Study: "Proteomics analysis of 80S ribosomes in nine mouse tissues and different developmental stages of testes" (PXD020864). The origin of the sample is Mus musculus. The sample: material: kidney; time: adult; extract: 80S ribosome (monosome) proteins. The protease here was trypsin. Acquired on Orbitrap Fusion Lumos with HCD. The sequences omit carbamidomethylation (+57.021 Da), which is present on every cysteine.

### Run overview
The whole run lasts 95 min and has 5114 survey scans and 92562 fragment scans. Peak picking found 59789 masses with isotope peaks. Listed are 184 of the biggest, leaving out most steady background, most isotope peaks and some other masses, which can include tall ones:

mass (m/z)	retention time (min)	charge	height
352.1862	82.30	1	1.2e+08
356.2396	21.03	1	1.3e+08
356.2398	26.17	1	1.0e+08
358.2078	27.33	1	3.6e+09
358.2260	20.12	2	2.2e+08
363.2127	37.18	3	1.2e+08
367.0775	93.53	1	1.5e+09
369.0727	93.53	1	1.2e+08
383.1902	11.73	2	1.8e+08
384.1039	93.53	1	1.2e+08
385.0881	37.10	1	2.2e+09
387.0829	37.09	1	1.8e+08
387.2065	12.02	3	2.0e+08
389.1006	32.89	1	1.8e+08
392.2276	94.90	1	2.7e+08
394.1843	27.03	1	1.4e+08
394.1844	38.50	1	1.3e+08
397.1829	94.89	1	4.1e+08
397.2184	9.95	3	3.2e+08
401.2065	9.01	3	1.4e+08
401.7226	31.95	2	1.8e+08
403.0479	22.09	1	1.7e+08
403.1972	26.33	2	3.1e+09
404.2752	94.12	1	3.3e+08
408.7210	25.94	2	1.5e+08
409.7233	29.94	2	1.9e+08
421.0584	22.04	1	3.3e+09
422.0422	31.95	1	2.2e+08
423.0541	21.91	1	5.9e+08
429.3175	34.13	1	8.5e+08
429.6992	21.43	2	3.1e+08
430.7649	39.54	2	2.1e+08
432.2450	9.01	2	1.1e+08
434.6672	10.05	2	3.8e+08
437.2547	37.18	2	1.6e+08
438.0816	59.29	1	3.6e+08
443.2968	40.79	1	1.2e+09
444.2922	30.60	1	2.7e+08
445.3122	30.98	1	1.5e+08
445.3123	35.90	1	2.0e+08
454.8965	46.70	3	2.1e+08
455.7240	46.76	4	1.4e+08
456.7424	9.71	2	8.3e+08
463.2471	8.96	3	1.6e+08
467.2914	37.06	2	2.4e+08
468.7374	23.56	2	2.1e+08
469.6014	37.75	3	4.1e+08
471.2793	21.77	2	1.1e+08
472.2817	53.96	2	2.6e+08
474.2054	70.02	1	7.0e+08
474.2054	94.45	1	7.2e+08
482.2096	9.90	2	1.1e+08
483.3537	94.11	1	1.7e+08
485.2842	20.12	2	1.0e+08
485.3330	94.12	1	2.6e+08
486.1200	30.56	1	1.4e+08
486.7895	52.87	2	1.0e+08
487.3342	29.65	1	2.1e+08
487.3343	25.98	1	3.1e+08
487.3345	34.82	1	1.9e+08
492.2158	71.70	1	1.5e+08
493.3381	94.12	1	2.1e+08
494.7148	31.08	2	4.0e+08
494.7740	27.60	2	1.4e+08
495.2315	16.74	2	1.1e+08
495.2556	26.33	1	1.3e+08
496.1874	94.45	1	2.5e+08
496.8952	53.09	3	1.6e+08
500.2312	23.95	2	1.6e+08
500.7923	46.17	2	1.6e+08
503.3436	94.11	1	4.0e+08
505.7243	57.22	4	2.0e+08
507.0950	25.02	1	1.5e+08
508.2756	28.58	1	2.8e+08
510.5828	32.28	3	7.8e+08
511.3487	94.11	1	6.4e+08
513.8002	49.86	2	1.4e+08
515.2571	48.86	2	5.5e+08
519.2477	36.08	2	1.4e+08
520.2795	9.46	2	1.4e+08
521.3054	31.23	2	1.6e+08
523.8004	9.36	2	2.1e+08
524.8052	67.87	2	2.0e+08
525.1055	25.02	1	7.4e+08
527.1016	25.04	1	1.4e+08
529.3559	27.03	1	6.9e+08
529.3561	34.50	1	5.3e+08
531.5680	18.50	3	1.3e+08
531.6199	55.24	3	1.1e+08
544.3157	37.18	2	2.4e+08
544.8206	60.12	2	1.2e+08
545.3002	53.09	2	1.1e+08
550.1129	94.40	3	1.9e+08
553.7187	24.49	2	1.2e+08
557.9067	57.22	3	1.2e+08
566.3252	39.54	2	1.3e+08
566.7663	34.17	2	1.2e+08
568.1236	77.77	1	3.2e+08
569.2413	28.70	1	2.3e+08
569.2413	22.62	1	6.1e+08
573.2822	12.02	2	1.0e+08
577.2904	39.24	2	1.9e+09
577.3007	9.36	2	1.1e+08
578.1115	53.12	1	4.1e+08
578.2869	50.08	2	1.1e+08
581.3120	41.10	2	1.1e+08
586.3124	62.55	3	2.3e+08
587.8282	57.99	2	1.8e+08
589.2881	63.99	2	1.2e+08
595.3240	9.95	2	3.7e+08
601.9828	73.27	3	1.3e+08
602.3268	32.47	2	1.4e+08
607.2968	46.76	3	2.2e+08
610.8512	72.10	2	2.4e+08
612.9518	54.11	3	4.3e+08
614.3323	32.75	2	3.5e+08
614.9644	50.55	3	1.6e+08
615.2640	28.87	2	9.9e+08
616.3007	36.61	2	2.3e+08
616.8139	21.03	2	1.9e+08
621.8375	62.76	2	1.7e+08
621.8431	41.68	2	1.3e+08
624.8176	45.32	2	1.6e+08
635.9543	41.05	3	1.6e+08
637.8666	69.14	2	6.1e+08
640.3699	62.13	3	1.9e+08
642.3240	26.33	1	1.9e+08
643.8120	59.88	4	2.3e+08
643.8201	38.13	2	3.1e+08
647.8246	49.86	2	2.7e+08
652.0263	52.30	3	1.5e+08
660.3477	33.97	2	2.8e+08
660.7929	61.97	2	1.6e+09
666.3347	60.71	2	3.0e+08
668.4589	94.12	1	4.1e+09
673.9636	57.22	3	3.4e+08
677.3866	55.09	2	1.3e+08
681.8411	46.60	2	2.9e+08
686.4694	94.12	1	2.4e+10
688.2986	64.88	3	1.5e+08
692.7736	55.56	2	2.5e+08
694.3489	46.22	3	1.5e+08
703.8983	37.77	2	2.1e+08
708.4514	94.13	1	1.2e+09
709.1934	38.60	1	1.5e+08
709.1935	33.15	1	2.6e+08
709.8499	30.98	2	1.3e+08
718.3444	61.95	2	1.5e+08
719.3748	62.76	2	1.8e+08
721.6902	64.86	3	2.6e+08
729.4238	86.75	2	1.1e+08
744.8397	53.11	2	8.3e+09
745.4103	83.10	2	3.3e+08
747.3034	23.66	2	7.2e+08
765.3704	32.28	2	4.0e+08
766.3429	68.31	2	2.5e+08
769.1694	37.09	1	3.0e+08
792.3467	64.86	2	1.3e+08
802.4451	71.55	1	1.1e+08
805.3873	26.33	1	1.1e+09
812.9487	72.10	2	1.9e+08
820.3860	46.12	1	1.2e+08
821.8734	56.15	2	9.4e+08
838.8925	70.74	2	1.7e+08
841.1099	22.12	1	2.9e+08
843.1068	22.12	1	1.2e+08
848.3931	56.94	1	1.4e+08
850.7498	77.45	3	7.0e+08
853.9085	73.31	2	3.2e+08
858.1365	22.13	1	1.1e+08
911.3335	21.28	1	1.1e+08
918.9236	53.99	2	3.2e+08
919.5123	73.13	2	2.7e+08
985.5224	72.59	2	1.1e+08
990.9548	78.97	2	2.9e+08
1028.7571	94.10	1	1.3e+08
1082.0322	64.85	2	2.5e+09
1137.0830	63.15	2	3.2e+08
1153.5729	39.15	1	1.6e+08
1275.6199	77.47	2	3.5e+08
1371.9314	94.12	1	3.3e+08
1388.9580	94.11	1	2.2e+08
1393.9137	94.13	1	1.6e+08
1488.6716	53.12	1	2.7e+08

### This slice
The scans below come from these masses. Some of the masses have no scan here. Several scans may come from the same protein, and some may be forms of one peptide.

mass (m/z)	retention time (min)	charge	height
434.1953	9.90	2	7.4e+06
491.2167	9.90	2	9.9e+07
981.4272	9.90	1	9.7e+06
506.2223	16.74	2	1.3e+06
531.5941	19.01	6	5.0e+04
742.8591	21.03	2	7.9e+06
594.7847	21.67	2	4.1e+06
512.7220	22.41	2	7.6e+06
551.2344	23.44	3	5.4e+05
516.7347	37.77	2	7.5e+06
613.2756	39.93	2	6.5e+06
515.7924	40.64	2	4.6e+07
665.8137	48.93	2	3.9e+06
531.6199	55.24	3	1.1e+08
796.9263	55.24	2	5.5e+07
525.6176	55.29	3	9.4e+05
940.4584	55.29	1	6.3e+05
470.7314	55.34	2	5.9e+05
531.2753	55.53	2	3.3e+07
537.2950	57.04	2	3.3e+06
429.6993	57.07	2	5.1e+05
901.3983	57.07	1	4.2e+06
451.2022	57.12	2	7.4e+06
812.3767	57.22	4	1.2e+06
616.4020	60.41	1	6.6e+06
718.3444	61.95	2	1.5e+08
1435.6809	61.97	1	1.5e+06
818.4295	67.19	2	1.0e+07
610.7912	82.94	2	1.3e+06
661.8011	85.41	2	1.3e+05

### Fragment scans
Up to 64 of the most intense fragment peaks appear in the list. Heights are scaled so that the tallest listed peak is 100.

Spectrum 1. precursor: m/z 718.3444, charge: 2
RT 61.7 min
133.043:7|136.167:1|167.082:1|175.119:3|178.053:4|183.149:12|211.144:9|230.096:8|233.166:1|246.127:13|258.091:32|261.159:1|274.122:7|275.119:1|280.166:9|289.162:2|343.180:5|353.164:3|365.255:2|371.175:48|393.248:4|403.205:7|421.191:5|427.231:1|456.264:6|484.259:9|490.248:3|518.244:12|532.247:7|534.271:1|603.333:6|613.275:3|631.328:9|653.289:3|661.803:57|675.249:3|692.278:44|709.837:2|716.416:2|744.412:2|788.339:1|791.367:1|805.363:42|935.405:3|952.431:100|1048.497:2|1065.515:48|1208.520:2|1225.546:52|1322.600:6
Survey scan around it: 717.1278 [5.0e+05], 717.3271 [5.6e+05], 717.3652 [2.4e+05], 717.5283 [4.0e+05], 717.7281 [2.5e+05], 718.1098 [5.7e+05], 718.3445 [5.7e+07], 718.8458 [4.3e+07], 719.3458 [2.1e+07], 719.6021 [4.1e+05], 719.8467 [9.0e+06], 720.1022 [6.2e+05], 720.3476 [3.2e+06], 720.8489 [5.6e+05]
Peak assignments: 175.119: y(1), 289.162: y(2), 403.205: y(3), 532.247: y(4), 692.278: y(5), 805.363: y(6), 952.431: y(7), 1065.515: y(8), 1225.546: y(9), 613.275: y(9)^2, 1322.600: y(10), 661.803: y(10)^2, 211.144: b(2), 371.175: b(3), 484.259: b(4), 631.328: b(5), 744.412: b(6), 675.249: y(5)-17, 788.339: y(6)-17, 935.405: y(7)-17, 1048.497: y(8)-17, 1208.520: y(9)-17, 653.289: y(10)-17^2, 353.164: b(3)-18, 183.149: a(2), 343.180: a(3), 456.264: a(4), 603.333: a(5), 716.416: a(6), 709.837: parent-17^2, 230.096: internal-PC-28, 233.166: internal-IF-28, 246.127: internal-CI-28, 258.091: internal-PC, 261.159: internal-IF, 274.122: internal-CI, 421.191: internal-CIF, 518.244: internal-PCIF, 534.271: internal-CIFI, 133.043: imm C(cam)
Leading candidate: LPCIFICENNR [0.99]

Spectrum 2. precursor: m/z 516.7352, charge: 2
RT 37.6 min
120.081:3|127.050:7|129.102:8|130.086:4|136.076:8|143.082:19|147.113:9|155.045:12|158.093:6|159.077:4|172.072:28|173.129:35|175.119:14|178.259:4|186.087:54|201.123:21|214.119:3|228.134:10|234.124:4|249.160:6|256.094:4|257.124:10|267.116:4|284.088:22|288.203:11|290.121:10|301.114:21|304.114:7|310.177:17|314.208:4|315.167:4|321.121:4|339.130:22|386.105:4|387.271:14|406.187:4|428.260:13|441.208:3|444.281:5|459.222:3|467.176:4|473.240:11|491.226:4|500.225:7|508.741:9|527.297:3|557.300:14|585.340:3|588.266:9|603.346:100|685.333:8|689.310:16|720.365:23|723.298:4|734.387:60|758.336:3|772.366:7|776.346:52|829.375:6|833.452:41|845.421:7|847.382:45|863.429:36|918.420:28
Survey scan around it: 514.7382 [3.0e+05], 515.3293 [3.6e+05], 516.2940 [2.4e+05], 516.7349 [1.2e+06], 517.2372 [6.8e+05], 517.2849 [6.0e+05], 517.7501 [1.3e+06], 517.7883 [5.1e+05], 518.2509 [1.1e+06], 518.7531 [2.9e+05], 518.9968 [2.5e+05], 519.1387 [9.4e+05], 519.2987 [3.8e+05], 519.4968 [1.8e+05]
Peak assignments: 147.113: y(1), 310.177: y(2), 473.240: y(3), 588.266: y(4), 689.310: y(5), 776.346: y(6), 847.382: y(7), 918.420: y(8), 186.087: b(2), 257.124: b(3), 723.298: b(7), 129.102: y(1)-18, 130.086: y(1)-17, 758.336: y(6)-18, 829.375: y(7)-18, 158.093: a(2), 304.114: internal-STD, 467.176: internal-STDY, 136.076: imm Y
Leading candidate: [Carbamyl]-AAASTDYYK [0.80]; anything else [0.20]

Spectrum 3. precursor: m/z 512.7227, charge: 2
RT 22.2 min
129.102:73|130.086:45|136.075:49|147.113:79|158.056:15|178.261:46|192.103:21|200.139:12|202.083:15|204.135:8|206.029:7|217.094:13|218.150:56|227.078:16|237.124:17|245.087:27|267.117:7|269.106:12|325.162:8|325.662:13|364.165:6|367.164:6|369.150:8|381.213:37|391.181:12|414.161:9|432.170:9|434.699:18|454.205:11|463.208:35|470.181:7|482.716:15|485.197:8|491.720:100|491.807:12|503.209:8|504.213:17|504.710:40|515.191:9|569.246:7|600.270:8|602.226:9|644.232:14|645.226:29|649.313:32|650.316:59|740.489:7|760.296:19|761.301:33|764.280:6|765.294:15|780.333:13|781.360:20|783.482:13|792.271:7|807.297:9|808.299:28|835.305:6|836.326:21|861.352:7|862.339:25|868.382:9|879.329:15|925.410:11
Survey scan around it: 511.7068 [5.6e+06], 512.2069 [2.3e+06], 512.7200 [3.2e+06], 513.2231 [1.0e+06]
Peak assignments: 147.113: y(1), 218.150: y(2), 381.213: y(3), 649.313: y(5), 325.162: y(5)^2, 158.056: b(2), 245.087: b(3), 644.232: b(6), 807.297: b(7), 129.102: y(1)-18, 130.086: y(1)-17, 200.139: y(2)-18, 227.078: b(3)-18, 217.094: a(3), 432.170: internal-HMY, 503.209: internal-HMYA, 136.075: imm Y
Leading candidate: [Carbamyl]-GGSMHMYAK [0.85]; anything else [0.15]

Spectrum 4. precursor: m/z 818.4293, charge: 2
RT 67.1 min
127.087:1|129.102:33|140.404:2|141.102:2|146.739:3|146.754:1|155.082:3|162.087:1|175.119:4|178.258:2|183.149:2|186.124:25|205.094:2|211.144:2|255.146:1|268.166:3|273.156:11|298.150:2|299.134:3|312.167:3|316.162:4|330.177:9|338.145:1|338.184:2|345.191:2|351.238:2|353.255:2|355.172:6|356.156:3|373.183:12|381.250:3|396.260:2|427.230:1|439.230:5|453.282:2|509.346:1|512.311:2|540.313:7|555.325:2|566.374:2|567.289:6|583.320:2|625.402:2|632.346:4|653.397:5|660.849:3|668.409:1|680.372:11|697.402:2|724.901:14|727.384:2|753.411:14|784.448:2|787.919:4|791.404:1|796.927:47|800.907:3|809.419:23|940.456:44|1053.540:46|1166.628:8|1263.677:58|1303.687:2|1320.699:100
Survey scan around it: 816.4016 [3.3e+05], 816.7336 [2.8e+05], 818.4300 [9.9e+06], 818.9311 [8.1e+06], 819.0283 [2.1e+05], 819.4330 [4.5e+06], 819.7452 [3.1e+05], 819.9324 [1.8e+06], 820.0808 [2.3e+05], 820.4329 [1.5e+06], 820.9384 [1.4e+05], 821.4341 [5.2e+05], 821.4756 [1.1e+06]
Peak assignments: 175.119: y(1), 338.184: y(2), 439.230: y(3), 567.289: y(4), 680.372: y(5), 809.419: y(6), 940.456: y(7), 1053.540: y(8), 1166.628: y(9), 1263.677: y(10), 632.346: y(10)^2, 1320.699: y(11), 660.849: y(11)^2, 724.901: y(12)^2, 753.411: y(13)^2, 316.162: b(3), 373.183: b(4), 583.320: b(6), 791.404: y(6)-18, 298.150: b(3)-18, 299.134: b(3)-17, 355.172: b(4)-18, 356.156: b(4)-17, 345.191: a(4), 555.325: a(6), 127.087: internal-GP-28, 155.082: internal-GP, 183.149: internal-PI-28, 186.124: internal-GK, 211.144: internal-PI, 268.166: internal-GPI, 381.250: internal-GPIL, 396.260: internal-KGPI
Leading candidate: [Carbamyl]-SGKGPILMELQTYR [0.85]; anything else [0.15]

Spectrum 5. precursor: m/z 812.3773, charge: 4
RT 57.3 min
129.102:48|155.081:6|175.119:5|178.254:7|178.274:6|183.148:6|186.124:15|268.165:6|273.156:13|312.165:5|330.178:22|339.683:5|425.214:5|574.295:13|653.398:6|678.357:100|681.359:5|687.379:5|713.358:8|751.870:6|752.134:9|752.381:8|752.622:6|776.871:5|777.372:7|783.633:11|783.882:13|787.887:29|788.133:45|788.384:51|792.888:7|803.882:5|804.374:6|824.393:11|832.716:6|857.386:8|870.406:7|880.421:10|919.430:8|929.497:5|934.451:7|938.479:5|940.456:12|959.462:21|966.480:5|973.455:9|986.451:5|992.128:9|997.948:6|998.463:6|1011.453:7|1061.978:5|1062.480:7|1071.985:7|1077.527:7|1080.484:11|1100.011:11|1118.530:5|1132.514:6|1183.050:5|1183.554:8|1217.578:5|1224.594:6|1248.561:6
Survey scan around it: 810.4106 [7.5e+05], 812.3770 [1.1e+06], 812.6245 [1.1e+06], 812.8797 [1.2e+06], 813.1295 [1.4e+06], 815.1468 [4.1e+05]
Peak assignments: 175.119: y(1), 425.214: y(3), 678.357: y(6), 339.683: y(6)^2, 880.421: y(8), 1011.453: y(9), 992.128: y(25)^3, 273.156: b(3), 330.178: b(4), 653.398: b(7), 1118.530: b(19)^2, 1080.484: y(10)-98, 997.948: y(17)-98^2, 1061.978: y(18)-98^2, 1183.050: y(20)-98^2, 1248.561: y(21)-98^2, 312.165: b(4)-18, 787.887: parent-98^4, 268.165: internal-GPI, 788.133: parent-98^4+i, 788.384: parent-98^4+2i, 1062.480: y(18)-98^2+i, 1183.554: y(20)-98^2+i
Leading candidate: SGKGPILMELQTYRYHGHS[Phospho]MSDPGVSYR [0.85]; anything else [0.15]

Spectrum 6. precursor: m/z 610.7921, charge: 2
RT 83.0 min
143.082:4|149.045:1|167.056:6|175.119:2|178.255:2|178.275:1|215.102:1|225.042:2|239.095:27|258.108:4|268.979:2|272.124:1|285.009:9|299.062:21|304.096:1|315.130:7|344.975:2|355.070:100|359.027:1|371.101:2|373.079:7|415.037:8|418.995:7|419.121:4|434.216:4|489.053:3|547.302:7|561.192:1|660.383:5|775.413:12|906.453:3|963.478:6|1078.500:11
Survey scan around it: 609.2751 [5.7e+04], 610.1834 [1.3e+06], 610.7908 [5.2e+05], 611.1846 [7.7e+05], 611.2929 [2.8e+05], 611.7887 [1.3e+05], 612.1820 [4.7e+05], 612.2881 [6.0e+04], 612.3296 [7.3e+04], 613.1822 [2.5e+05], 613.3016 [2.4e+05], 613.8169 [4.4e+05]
Peak assignments: 175.119: y(1), 434.216: y(3), 547.302: y(4), 660.383: y(5), 775.413: y(6), 906.453: y(7), 963.478: y(8), 1078.500: y(9), 143.082: b(1), 258.108: b(2), 315.130: b(3), 561.192: b(5), 304.096: internal-DGM, 419.121: internal-DGMD
Leading candidate: [Carbamyl]-VDGMDILCVR [0.90]

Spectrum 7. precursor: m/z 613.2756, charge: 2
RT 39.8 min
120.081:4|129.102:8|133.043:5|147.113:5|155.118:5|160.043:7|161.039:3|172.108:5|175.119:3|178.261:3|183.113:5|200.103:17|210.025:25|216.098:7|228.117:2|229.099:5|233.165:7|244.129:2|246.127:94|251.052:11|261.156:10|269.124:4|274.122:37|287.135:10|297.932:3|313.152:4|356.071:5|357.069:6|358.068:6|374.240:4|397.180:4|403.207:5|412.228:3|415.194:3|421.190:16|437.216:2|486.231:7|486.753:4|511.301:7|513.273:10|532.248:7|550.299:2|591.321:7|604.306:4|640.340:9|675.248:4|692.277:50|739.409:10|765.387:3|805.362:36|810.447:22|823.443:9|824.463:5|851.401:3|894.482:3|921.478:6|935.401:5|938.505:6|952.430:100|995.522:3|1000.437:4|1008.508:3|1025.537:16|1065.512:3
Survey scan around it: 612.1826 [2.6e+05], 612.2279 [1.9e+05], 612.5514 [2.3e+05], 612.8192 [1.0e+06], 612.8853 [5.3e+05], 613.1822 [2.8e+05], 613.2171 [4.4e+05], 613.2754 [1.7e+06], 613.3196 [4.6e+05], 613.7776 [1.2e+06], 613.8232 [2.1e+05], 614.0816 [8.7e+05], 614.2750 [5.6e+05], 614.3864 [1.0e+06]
Relative to scan 1, the neutral mass is about 210.14 Da lighter. The peaks in common include scan 1's y(1), y(3), y(4), y(5), y(6), y(7) and y(8). Shifted by that mass: scan 1's b(4) to 274.122 (b(2) here), b(5) to 421.190 (b(3) here).
Peak assignments: 175.119: y(1), 403.207: y(3), 532.248: y(4), 692.277: y(5), 805.362: y(6), 952.430: y(7), 1065.512: y(8), 274.122: b(2), 421.190: b(3), 675.248: y(5)-17, 935.401: y(7)-17, 133.043: a(1), 246.127: a(2), 120.081: imm F
Leading candidate: CIFICENNR [0.99]

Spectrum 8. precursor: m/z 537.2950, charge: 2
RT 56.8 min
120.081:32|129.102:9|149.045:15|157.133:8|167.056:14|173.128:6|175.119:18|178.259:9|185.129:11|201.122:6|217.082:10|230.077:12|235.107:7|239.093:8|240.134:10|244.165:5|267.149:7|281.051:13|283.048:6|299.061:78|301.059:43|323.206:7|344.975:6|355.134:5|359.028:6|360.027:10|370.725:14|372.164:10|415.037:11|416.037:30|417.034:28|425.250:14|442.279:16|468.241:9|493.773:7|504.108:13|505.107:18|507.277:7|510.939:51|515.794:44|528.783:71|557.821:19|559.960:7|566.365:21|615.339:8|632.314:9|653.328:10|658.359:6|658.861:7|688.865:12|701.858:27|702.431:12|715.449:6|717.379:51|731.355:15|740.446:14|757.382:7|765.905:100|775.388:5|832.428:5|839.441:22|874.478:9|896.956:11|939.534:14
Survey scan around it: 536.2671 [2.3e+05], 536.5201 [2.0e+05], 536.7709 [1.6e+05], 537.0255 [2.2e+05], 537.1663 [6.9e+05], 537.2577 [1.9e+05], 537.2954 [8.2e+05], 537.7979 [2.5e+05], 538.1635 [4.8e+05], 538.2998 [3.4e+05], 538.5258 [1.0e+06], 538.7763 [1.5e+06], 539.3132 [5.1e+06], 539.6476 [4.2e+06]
Peak assignments: 175.119: y(1), 442.279: y(4), 702.431: y(6), 874.478: y(8), 372.164: b(3), 632.314: b(5), 425.250: y(4)-17, 355.134: b(3)-17, 528.783: parent-17^2, 120.081: imm F
Leading candidate: [Carbamyl]-RGDFIPGLR [0.40]; anything else [0.60]

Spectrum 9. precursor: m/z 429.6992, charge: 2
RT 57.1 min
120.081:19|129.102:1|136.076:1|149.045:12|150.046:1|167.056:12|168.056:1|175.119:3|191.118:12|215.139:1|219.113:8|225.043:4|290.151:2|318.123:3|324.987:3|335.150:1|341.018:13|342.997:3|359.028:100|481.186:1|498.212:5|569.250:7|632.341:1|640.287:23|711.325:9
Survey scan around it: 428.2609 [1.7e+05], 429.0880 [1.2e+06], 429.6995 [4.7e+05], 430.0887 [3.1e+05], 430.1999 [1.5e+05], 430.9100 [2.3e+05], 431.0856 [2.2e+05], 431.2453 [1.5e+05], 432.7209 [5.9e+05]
Peak assignments: 175.119: y(1), 335.150: y(2), 498.212: y(3), 569.250: y(4), 640.287: y(5), 711.325: y(6), 219.113: b(2), 290.151: b(3), 318.123: y(2)-17, 481.186: y(3)-17, 191.118: a(2), 120.081: imm F, 136.076: imm Y
Leading candidate: FAAAYCR [0.99]

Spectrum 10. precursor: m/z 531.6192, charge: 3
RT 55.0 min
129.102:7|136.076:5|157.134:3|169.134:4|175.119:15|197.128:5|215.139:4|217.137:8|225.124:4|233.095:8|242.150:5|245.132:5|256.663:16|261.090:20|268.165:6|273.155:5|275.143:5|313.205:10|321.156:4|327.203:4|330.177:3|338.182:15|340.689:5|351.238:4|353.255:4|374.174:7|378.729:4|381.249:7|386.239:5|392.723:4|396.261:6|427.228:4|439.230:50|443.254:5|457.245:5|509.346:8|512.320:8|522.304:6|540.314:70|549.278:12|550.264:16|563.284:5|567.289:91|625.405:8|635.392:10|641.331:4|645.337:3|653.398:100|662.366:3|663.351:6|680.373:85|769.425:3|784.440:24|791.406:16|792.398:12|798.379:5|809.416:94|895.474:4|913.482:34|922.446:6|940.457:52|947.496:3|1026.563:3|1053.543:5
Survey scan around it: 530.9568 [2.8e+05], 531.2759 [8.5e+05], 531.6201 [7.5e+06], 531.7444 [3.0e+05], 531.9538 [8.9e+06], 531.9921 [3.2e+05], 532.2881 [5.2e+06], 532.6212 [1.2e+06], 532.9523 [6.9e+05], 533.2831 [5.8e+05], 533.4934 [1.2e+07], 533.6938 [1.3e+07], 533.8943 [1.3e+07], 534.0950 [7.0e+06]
Against scan 4, this peptide measures about 43.01 Da lighter. The peaks in common include that scan's y(1), y(2), y(3), y(4), y(5), y(6), y(7) and y(8). Shifted by that mass: scan 4's b(3) to 273.155, b(4) to 330.177, b(6) to 540.314.
Peak assignments: 175.119: y(1), 338.182: y(2), 439.230: y(3), 567.289: y(4), 680.373: y(5), 340.689: y(5)^2, 809.416: y(6), 940.457: y(7), 1053.543: y(8), 273.155: b(3), 330.177: b(4), 427.228: b(5), 540.314: b(6), 653.398: b(7), 327.203: b(7)^2, 784.440: b(8), 392.723: b(8)^2, 913.482: b(9), 457.245: b(9)^2, 1026.563: b(10), 321.156: y(2)-17, 549.278: y(4)-18, 550.264: y(4)-17, 275.143: y(4)-18^2, 662.366: y(5)-18, 663.351: y(5)-17, 791.406: y(6)-18, 922.446: y(7)-18, 522.304: b(6)-18, 635.392: b(7)-18, 895.474: b(9)-18, 512.320: a(6), 625.405: a(7), 217.137: internal-LM-28, 233.095: internal-ME-28, 242.150: internal-LQ, 245.132: internal-LM, 261.090: internal-ME, 268.165: internal-GPI, 374.174: internal-LME, 381.249: internal-GPIL, 396.261: internal-KGPI, 136.076: imm Y
Leading candidate: SGKGPILMELQTYR [0.99]

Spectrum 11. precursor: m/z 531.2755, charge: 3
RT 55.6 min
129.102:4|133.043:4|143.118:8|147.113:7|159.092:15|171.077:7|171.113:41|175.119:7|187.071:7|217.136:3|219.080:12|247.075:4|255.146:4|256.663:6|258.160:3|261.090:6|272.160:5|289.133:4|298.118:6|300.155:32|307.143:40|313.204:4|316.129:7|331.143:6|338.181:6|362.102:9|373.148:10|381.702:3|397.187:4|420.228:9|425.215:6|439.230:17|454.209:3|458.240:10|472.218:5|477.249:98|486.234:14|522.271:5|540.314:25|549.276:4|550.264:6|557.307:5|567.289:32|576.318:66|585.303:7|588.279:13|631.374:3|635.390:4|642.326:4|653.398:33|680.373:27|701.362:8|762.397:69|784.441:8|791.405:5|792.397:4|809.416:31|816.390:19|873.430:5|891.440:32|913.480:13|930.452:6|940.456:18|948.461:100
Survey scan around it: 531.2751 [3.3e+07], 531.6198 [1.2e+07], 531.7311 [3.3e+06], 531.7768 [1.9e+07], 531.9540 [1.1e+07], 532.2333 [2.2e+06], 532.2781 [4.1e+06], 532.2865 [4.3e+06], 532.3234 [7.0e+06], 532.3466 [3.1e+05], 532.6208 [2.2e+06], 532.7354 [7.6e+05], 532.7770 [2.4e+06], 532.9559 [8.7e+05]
Peak assignments: -
Leading candidate: unidentified

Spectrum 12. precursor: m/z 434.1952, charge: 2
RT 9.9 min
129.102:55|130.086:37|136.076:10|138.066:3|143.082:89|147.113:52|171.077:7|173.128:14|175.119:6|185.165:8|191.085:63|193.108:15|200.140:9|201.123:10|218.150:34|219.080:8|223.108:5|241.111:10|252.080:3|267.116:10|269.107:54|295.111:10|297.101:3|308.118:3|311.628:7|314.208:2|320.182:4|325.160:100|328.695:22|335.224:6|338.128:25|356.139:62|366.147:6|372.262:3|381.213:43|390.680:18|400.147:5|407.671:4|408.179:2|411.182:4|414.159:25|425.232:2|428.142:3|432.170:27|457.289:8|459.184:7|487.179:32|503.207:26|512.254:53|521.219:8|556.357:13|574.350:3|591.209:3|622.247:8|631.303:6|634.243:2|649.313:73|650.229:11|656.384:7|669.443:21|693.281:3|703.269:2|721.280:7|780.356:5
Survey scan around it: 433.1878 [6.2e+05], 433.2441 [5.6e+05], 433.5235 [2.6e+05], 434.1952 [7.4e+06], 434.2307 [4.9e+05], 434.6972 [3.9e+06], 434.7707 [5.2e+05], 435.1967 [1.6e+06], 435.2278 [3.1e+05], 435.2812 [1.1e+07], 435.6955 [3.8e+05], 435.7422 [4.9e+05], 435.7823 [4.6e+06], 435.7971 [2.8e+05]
Compared with scan 3, this peptide measures about 157.06 Da lighter. The peaks in common include that scan's y(1), y(2), y(3), y(5) and y(5)^2. Shifted by that mass: scan 3's b(6) to 487.179 (b(4) here).
Peak assignments: 147.113: y(1), 218.150: y(2), 381.213: y(3), 512.254: y(4), 649.313: y(5), 325.160: y(5)^2, 780.356: y(6), 390.680: y(6)^2, 219.080: b(2), 356.139: b(3), 487.179: b(4), 721.280: b(6), 129.102: y(1)-18, 130.086: y(1)-17, 200.140: y(2)-18, 201.123: y(2)-17, 338.128: b(3)-18, 703.269: b(6)-18, 191.085: a(2), 459.184: a(4), 693.281: a(6), 241.111: internal-MH-28, 267.116: internal-MY-28, 269.107: internal-MH, 295.111: internal-MY, 366.147: internal-MYA, 400.147: internal-MHM, 432.170: internal-HMY, 503.207: internal-HMYA, 136.076: imm Y
Leading candidate: SMHMYAK [0.99]

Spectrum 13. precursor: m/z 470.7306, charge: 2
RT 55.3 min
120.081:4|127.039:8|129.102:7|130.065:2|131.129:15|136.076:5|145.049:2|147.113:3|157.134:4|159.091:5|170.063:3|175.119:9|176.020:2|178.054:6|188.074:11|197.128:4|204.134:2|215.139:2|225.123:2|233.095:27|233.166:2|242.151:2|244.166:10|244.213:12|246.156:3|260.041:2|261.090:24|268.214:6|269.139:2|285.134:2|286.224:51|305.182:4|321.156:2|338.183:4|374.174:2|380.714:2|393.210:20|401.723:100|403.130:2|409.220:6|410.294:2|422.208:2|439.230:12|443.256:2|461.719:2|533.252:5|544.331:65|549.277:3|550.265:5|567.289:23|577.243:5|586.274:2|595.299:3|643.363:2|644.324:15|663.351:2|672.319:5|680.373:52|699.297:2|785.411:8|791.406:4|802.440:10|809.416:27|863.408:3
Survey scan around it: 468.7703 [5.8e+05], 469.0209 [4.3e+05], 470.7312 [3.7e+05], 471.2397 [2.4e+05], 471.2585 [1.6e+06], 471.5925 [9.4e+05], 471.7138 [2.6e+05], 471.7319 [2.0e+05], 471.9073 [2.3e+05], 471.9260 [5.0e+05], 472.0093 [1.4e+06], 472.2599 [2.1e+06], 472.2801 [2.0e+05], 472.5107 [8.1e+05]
Against scan 10, this peptide measures about 652.39 Da lighter. Recurring here: that scan's y(1), y(2), y(3), y(4), y(5) and y(6). Moved by the same mass: scan 10's b(9) to 261.090 (b(2) here), b(10) to 374.174 (b(3) here).
Peak assignments: 175.119: y(1), 338.183: y(2), 439.230: y(3), 567.289: y(4), 680.373: y(5), 809.416: y(6), 261.090: b(2), 374.174: b(3), 321.156: y(2)-17, 422.208: y(3)-17, 549.277: y(4)-18, 550.265: y(4)-17, 663.351: y(5)-17, 791.406: y(6)-18, 233.095: a(2), 136.076: imm Y
Leading candidate: MELQTYR [0.99]

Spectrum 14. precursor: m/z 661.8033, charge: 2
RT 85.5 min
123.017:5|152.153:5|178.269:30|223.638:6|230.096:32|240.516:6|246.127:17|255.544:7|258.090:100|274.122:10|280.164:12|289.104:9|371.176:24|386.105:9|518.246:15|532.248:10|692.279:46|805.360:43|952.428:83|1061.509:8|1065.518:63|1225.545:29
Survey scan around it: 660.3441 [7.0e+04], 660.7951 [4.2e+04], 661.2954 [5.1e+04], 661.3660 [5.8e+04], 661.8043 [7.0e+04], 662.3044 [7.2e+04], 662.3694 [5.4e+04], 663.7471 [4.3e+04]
Compared with scan 7, the neutral mass is about 97.06 Da heavier. The peaks in common include scan 7's y(4), y(5), y(6), y(7) and y(8). Moved by the same mass: that scan's b(2) to 371.176 (b(3) here), b(3) to 518.246 (b(4) here).
Peak assignments: 532.248: y(4), 692.279: y(5), 805.360: y(6), 952.428: y(7), 1065.518: y(8), 1225.545: y(9), 258.090: b(2), 371.176: b(3), 518.246: b(4), 230.096: a(2), 246.127: internal-CI-28, 274.122: internal-CI
Leading candidate: PCIFICENNR [0.99]

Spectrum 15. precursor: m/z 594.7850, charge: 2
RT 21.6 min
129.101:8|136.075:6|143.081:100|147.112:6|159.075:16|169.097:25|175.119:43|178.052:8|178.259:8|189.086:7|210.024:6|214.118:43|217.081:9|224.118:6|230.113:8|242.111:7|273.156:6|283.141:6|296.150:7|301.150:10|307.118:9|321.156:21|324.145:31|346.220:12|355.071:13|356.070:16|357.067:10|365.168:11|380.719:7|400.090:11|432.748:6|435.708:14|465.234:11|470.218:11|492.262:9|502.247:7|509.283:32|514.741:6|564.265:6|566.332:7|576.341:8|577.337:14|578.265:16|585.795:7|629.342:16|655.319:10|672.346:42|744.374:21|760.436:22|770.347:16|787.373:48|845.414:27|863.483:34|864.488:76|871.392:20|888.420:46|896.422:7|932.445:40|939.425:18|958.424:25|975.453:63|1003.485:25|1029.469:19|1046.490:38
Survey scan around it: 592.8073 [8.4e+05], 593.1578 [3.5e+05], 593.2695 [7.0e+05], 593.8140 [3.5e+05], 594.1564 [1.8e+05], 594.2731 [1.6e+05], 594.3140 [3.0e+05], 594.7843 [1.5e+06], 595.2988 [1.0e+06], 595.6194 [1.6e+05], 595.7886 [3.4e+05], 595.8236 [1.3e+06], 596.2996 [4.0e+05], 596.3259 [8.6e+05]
Peak assignments: 175.119: y(1), 346.220: y(2), 509.283: y(3), 672.346: y(4), 787.373: y(5), 888.420: y(6), 975.453: y(7), 1046.490: y(8), 143.081: b(2), 214.118: b(3), 301.150: b(4), 492.262: y(3)-17, 655.319: y(4)-17, 770.347: y(5)-17, 871.392: y(6)-17, 435.708: y(6)-18^2, 958.424: y(7)-17, 1029.469: y(8)-17, 514.741: y(8)-18^2, 283.141: b(4)-18, 273.156: a(4), 159.075: internal-AS, 189.086: internal-ST, 217.081: internal-TD, 230.113: internal-AAS, 136.075: imm Y
Leading candidate: AAASTDYYK[Carbamyl]R [0.90]

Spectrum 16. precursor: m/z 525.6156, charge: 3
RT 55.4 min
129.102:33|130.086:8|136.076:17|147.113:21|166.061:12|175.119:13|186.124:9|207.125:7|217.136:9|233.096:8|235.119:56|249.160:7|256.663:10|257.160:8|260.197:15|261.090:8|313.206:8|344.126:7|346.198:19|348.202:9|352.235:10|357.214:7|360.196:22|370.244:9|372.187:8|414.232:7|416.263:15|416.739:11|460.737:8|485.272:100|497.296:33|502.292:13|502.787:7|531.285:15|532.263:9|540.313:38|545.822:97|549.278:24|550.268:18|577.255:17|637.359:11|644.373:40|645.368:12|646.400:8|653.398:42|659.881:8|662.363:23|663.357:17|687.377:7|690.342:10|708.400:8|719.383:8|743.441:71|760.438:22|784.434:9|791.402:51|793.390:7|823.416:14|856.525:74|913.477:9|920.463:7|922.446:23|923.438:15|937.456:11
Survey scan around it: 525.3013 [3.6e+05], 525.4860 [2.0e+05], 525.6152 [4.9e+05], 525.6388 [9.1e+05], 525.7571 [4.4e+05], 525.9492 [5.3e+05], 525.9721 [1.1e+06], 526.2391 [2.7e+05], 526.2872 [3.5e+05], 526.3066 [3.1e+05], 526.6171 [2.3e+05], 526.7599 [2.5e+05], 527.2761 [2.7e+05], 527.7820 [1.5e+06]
Peak assignments: 175.119: y(1), 549.278: y(4), 662.363: y(5), 791.402: y(6), 922.446: y(7), 540.313: b(6), 653.398: b(7), 784.434: b(8), 913.477: b(9), 136.076: imm Y
Leading candidate: SGKGPILMELQT[Dehydrated]YR [0.35]; anything else [0.65]

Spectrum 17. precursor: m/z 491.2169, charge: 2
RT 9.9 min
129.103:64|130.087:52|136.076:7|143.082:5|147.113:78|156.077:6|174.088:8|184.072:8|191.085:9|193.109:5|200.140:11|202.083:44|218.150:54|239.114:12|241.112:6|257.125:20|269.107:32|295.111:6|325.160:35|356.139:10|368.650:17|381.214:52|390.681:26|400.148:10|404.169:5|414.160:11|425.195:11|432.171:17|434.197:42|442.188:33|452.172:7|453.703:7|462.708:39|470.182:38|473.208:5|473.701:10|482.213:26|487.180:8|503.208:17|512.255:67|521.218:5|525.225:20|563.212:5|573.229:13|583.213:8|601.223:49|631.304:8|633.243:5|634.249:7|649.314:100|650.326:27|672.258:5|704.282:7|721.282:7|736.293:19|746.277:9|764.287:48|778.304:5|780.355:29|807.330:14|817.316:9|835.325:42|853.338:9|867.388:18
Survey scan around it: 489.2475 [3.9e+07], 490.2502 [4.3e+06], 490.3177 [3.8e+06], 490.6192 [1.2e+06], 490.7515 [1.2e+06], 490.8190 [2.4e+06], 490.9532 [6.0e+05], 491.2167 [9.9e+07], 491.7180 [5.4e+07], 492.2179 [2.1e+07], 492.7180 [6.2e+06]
Against scan 3, the neutral mass is about 43.01 Da lighter. The peaks in common include that scan's y(1), y(2), y(3), y(5) and y(5)^2. Moved by the same mass: scan 3's b(3) to 202.083, b(6) to 601.223, b(7) to 764.287.
Peak assignments: 147.113: y(1), 218.150: y(2), 381.214: y(3), 512.255: y(4), 649.314: y(5), 325.160: y(5)^2, 780.355: y(6), 390.681: y(6)^2, 867.388: y(7), 434.197: y(7)^2, 462.708: y(8)^2, 202.083: b(3), 470.182: b(5), 601.223: b(6), 764.287: b(7), 835.325: b(8), 129.103: y(1)-18, 130.087: y(1)-17, 200.140: y(2)-18, 425.195: y(7)-18^2, 453.703: y(8)-18^2, 184.072: b(3)-18, 452.172: b(5)-18, 583.213: b(6)-18, 746.277: b(7)-18, 817.316: b(8)-18, 174.088: a(3), 442.188: a(5), 573.229: a(6), 736.293: a(7), 807.330: a(8), 482.213: parent-18^2, 241.112: internal-MH-28, 269.107: internal-MH, 295.111: internal-MY, 356.139: internal-SMH, 400.148: internal-MHM, 432.171: internal-HMY, 487.180: internal-SMHM, 503.208: internal-HMYA, 563.212: internal-MHMY, 136.076: imm Y
Leading candidate: GGSMHMYAK [0.99]

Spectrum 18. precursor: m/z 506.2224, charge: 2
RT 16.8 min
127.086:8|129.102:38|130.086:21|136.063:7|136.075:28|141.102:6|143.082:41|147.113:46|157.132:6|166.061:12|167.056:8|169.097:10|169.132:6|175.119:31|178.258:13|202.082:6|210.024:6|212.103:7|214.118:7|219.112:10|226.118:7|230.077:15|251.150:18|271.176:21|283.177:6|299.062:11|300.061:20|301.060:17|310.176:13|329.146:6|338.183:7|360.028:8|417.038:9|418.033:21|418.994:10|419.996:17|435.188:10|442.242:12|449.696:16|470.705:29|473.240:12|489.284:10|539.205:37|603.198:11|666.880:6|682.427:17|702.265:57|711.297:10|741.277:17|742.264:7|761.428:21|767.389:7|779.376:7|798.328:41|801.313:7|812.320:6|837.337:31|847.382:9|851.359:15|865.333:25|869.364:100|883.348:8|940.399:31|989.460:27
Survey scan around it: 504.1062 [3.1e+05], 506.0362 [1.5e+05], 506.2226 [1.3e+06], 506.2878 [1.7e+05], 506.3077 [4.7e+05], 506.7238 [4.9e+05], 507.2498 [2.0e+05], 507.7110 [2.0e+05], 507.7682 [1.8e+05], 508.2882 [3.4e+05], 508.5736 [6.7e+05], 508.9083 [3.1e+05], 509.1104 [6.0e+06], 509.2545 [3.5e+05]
Relative to scan 15, this peptide measures about 177.13 Da lighter. The peaks in common include scan 15's b(2) and b(3). Shifted by that mass: that scan's y(6) to 711.297 (y(5) here), y(7) to 798.328 (y(6) here), y(8) to 869.364 (y(7) here).
Peak assignments: 147.113: y(1), 310.176: y(2), 473.240: y(3), 711.297: y(5), 798.328: y(6), 869.364: y(7), 435.188: y(7)^2, 940.399: y(8), 470.705: y(8)^2, 143.082: b(2), 214.118: b(3), 539.205: b(6), 702.265: b(7), 865.333: b(8), 129.102: y(1)-18, 130.086: y(1)-17, 851.359: y(7)-18, 837.337: a(8), 136.075: imm Y
Leading candidate: AAASTDYYK with a sodium ion in place of a proton (+21.982 Da); the site is not settled [0.90]

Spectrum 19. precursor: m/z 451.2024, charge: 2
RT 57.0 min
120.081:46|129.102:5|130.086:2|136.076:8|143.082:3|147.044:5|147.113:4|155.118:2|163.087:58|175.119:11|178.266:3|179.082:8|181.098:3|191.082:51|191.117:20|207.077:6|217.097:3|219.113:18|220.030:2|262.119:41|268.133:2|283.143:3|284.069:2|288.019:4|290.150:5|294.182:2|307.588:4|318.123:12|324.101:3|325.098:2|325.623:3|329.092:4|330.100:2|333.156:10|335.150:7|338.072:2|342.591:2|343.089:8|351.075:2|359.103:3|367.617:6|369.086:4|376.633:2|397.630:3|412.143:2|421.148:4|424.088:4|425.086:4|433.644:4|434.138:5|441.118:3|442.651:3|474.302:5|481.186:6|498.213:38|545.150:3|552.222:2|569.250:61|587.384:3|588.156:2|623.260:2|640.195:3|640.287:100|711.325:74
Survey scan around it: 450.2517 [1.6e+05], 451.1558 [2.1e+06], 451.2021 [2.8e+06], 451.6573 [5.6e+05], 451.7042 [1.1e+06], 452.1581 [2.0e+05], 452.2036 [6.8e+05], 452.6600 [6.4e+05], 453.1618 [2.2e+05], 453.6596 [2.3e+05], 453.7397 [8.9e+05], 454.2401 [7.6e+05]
Compared with scan 9, this peptide measures about 43.01 Da heavier. The peaks in common include scan 9's y(1), y(2), y(3), y(4), y(5) and y(6). Moved by the same mass: that scan's b(2) to 262.119, b(3) to 333.156.
Peak assignments: 175.119: y(1), 335.150: y(2), 498.213: y(3), 569.250: y(4), 640.287: y(5), 711.325: y(6), 191.082: b(1), 262.119: b(2), 333.156: b(3), 318.123: y(2)-17, 481.186: y(3)-17, 552.222: y(4)-17, 623.260: y(5)-17, 163.087: a(1), 143.082: internal-AA, 324.101: internal-YC, 120.081: imm F, 136.076: imm Y
Leading candidate: [Carbamyl]-FAAAYCR [0.90]

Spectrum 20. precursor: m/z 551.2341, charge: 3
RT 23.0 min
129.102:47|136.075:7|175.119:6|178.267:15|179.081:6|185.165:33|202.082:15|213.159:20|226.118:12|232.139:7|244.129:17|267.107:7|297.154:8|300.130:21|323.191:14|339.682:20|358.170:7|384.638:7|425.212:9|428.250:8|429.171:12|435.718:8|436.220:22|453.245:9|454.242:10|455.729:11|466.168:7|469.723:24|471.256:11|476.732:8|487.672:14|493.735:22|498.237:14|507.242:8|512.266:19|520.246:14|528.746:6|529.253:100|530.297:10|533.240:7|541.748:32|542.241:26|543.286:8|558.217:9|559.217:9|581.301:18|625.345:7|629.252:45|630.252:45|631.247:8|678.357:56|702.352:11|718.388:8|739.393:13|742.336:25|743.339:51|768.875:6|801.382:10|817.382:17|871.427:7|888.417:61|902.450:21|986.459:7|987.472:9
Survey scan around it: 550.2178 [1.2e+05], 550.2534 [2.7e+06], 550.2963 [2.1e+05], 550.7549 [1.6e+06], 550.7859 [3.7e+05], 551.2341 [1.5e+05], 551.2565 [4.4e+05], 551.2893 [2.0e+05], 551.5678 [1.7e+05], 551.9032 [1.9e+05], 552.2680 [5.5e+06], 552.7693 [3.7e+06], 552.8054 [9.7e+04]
Peak assignments: 175.119: y(1), 425.212: y(3), 581.301: y(5), 678.357: y(6), 339.682: y(6)^2, 487.672: b(8)^2, 179.081: a(1), 136.075: imm Y
Leading candidate: [Carbamyl]-YHGHSM[Oxidation]SDPGVSYR [0.25]; anything else [0.75]

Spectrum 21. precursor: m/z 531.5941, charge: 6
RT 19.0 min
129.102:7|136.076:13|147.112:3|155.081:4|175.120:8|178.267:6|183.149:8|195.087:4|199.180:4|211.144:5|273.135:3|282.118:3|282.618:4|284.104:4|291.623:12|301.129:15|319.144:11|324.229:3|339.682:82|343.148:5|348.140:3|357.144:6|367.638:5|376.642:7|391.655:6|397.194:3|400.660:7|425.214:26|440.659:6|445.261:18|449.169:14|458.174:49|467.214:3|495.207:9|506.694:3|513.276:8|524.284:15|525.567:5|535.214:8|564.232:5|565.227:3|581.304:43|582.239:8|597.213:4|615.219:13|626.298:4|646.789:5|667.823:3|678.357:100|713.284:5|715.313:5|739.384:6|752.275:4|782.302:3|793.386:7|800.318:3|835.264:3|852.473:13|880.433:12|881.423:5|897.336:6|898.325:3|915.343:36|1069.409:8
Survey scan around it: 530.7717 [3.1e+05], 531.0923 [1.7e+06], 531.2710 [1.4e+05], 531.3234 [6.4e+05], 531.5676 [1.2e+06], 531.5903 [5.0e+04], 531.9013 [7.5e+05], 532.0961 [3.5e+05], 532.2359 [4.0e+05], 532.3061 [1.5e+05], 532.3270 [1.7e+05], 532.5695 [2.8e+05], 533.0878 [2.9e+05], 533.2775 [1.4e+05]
Peak assignments: 175.120: y(1), 425.214: y(3), 524.284: y(4), 581.304: y(5), 678.357: y(6), 339.682: y(6)^2, 793.386: y(7), 397.194: y(7)^2, 646.789: y(12)^2, 715.313: y(13)^2, 513.276: b(10)-17^2, 155.081: internal-GP, 183.149: internal-PI-28, 195.087: internal-HG, 211.144: internal-PI, 273.135: internal-YH-28, 282.118: internal-GHS, 301.129: internal-YH, 324.229: internal-PIL, 495.207: internal-YHGH, 136.076: imm Y
Leading candidate: SGKGPILM[Oxidation]ELQTYRYHGHSMSDPGVSYR picked at isotope +2 [0.80]; SGKGPILMELQTYRYHGHSM[Oxidation]SDPGVSYR picked at isotope +2 [0.10]
Too few site-determining ions to place the modification firmly.

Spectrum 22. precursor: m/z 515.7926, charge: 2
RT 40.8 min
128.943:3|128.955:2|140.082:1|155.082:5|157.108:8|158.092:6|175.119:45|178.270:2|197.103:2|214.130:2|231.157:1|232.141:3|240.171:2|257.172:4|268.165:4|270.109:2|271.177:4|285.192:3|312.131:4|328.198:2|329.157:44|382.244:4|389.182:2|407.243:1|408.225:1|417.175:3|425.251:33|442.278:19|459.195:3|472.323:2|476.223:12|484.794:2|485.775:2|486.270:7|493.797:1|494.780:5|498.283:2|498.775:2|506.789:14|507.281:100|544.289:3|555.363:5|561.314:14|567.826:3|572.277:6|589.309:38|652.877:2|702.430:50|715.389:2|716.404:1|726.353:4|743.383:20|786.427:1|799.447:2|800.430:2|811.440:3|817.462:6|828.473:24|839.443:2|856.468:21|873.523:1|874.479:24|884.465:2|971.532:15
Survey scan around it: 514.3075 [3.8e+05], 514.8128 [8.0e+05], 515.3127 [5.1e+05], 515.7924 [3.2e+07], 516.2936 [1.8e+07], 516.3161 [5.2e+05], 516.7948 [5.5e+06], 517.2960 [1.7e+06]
Peak assignments: 175.119: y(1), 442.278: y(4), 555.363: y(5), 702.430: y(6), 817.462: y(7), 874.479: y(8), 214.130: b(2), 329.157: b(3), 476.223: b(4), 589.309: b(5), 743.383: b(7), 856.468: b(8), 157.108: y(1)-18, 158.092: y(1)-17, 271.177: y(2)-17, 328.198: y(3)-17, 425.251: y(4)-17, 799.447: y(7)-18, 800.430: y(7)-17, 197.103: b(2)-17, 312.131: b(3)-17, 459.195: b(4)-17, 572.277: b(5)-17, 726.353: b(7)-17, 839.443: b(8)-17, 561.314: a(5), 715.389: a(7), 828.473: a(8), 506.789: parent-18^2, 507.281: parent-17^2, 155.082: internal-PG, 268.165: internal-IPG
Leading candidate: RGDFIPGLR [0.99]

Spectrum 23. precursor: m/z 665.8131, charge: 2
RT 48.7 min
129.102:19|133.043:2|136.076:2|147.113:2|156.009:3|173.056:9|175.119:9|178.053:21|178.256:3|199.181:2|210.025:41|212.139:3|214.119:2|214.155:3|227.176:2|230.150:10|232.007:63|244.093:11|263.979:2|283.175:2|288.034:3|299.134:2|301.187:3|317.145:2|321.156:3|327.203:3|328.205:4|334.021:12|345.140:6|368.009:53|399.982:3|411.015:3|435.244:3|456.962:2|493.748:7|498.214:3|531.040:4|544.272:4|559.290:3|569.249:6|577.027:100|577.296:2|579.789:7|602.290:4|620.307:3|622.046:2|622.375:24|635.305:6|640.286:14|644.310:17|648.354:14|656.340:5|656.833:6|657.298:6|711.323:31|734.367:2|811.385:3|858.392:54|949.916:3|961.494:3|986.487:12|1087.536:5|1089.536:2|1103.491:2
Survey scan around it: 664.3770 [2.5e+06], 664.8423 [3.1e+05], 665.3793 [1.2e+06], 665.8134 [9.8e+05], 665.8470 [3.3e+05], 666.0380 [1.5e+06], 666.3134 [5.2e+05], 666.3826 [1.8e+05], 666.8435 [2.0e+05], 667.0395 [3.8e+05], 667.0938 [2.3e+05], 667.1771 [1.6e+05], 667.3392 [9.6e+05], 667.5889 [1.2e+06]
Against scan 19, this peptide measures about 429.22 Da heavier. Shared peaks include scan 19's y(1), y(3), y(4), y(5) and y(6). Moved by the same mass: that scan's b(1) to 620.307 (b(5) here).
Peak assignments: 175.119: y(1), 498.214: y(3), 569.249: y(4), 640.286: y(5), 711.323: y(6), 858.392: y(7), 986.487: y(8), 493.748: y(8)^2, 1087.536: y(9), 544.272: y(9)^2, 579.789: y(10)^2, 173.056: b(1), 244.093: b(2), 345.140: b(3), 620.307: b(5), 602.290: b(5)-18, 317.145: a(3), 657.298: parent-17^2, 214.119: internal-AAA, 283.175: internal-ATK-18, 301.187: internal-ATK, 133.043: imm C(cam), 136.076: imm Y
Leading candidate: [Carbamyl]-EATKFAAAYCR [0.85]; anything else [0.15]

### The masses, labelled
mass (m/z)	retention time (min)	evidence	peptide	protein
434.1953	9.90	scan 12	SMHMYAK	Pdha1
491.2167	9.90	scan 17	GGSMHMYAK	Pdha1
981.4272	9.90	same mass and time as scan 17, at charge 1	GGSMHMYAK	Pdha1
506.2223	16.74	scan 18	AAASTDYYK and a sodium ion in place of a proton (+21.982 Da), position not fixed by the fragments	Pdha1
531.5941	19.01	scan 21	SGKGPILM[Oxidation]ELQTYRYHGHSMSDPGVSYR picked at isotope +2 (site uncertain)	Pdha1
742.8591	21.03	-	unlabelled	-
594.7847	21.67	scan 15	AAASTDYYK[Carbamyl]R	Pdha1
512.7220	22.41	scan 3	[Carbamyl]-GGSMHMYAK	Pdha1
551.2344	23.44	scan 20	[Carbamyl]-YHGHSM[Oxidation]SDPGVSYR (only a guess)	Pdha1, if the peptide is right
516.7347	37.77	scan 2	[Carbamyl]-AAASTDYYK (uncertain)	Pdha1, if the peptide is right
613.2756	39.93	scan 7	CIFICENNR	Pdha1
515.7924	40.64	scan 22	RGDFIPGLR	Pdha1
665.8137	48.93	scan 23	[Carbamyl]-EATKFAAAYCR	Pdha1
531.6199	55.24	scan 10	SGKGPILMELQTYR	Pdha1
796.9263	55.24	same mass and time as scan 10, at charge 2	SGKGPILMELQTYR	Pdha1
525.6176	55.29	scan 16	SGKGPILMELQT[Dehydrated]YR (only a guess)	Pdha1, if the peptide is right
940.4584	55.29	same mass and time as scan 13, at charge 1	MELQTYR	Pdha1 (or a close relative)
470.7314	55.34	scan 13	MELQTYR	Pdha1 (or a close relative)
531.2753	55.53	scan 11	unlabelled	-
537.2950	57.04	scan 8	[Carbamyl]-RGDFIPGLR (only a guess)	Pdha1, if the peptide is right
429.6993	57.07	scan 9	FAAAYCR	Pdha1
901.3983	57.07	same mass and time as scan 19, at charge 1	[Carbamyl]-FAAAYCR	Pdha1
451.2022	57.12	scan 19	[Carbamyl]-FAAAYCR	Pdha1
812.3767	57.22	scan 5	SGKGPILMELQTYRYHGHS[Phospho]MSDPGVSYR	Pdha1
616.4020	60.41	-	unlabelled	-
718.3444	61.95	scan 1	LPCIFICENNR	Pdha1
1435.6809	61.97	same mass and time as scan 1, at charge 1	LPCIFICENNR	Pdha1
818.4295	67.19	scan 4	[Carbamyl]-SGKGPILMELQTYR	Pdha1
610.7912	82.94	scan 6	[Carbamyl]-VDGMDILCVR	Pdha1
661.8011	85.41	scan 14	PCIFICENNR	Pdha1

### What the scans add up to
- Scans 1, 3, 4, 5, 6, 7, 9, 10, 12, 13, 14, 15, 17, 18, 19, 21, 22 and 23: 14 peptides of Pyruvate dehydrogenase E1 component subunit alpha, somatic form, mitochondrial (Pdha1, P35486). These scans cover residues 150-158, 216-226 and 236-302 of its 390 residues. 1 of the peptides could also come from a close relative. Scans 2, 8, 16 and 20 may belong here too.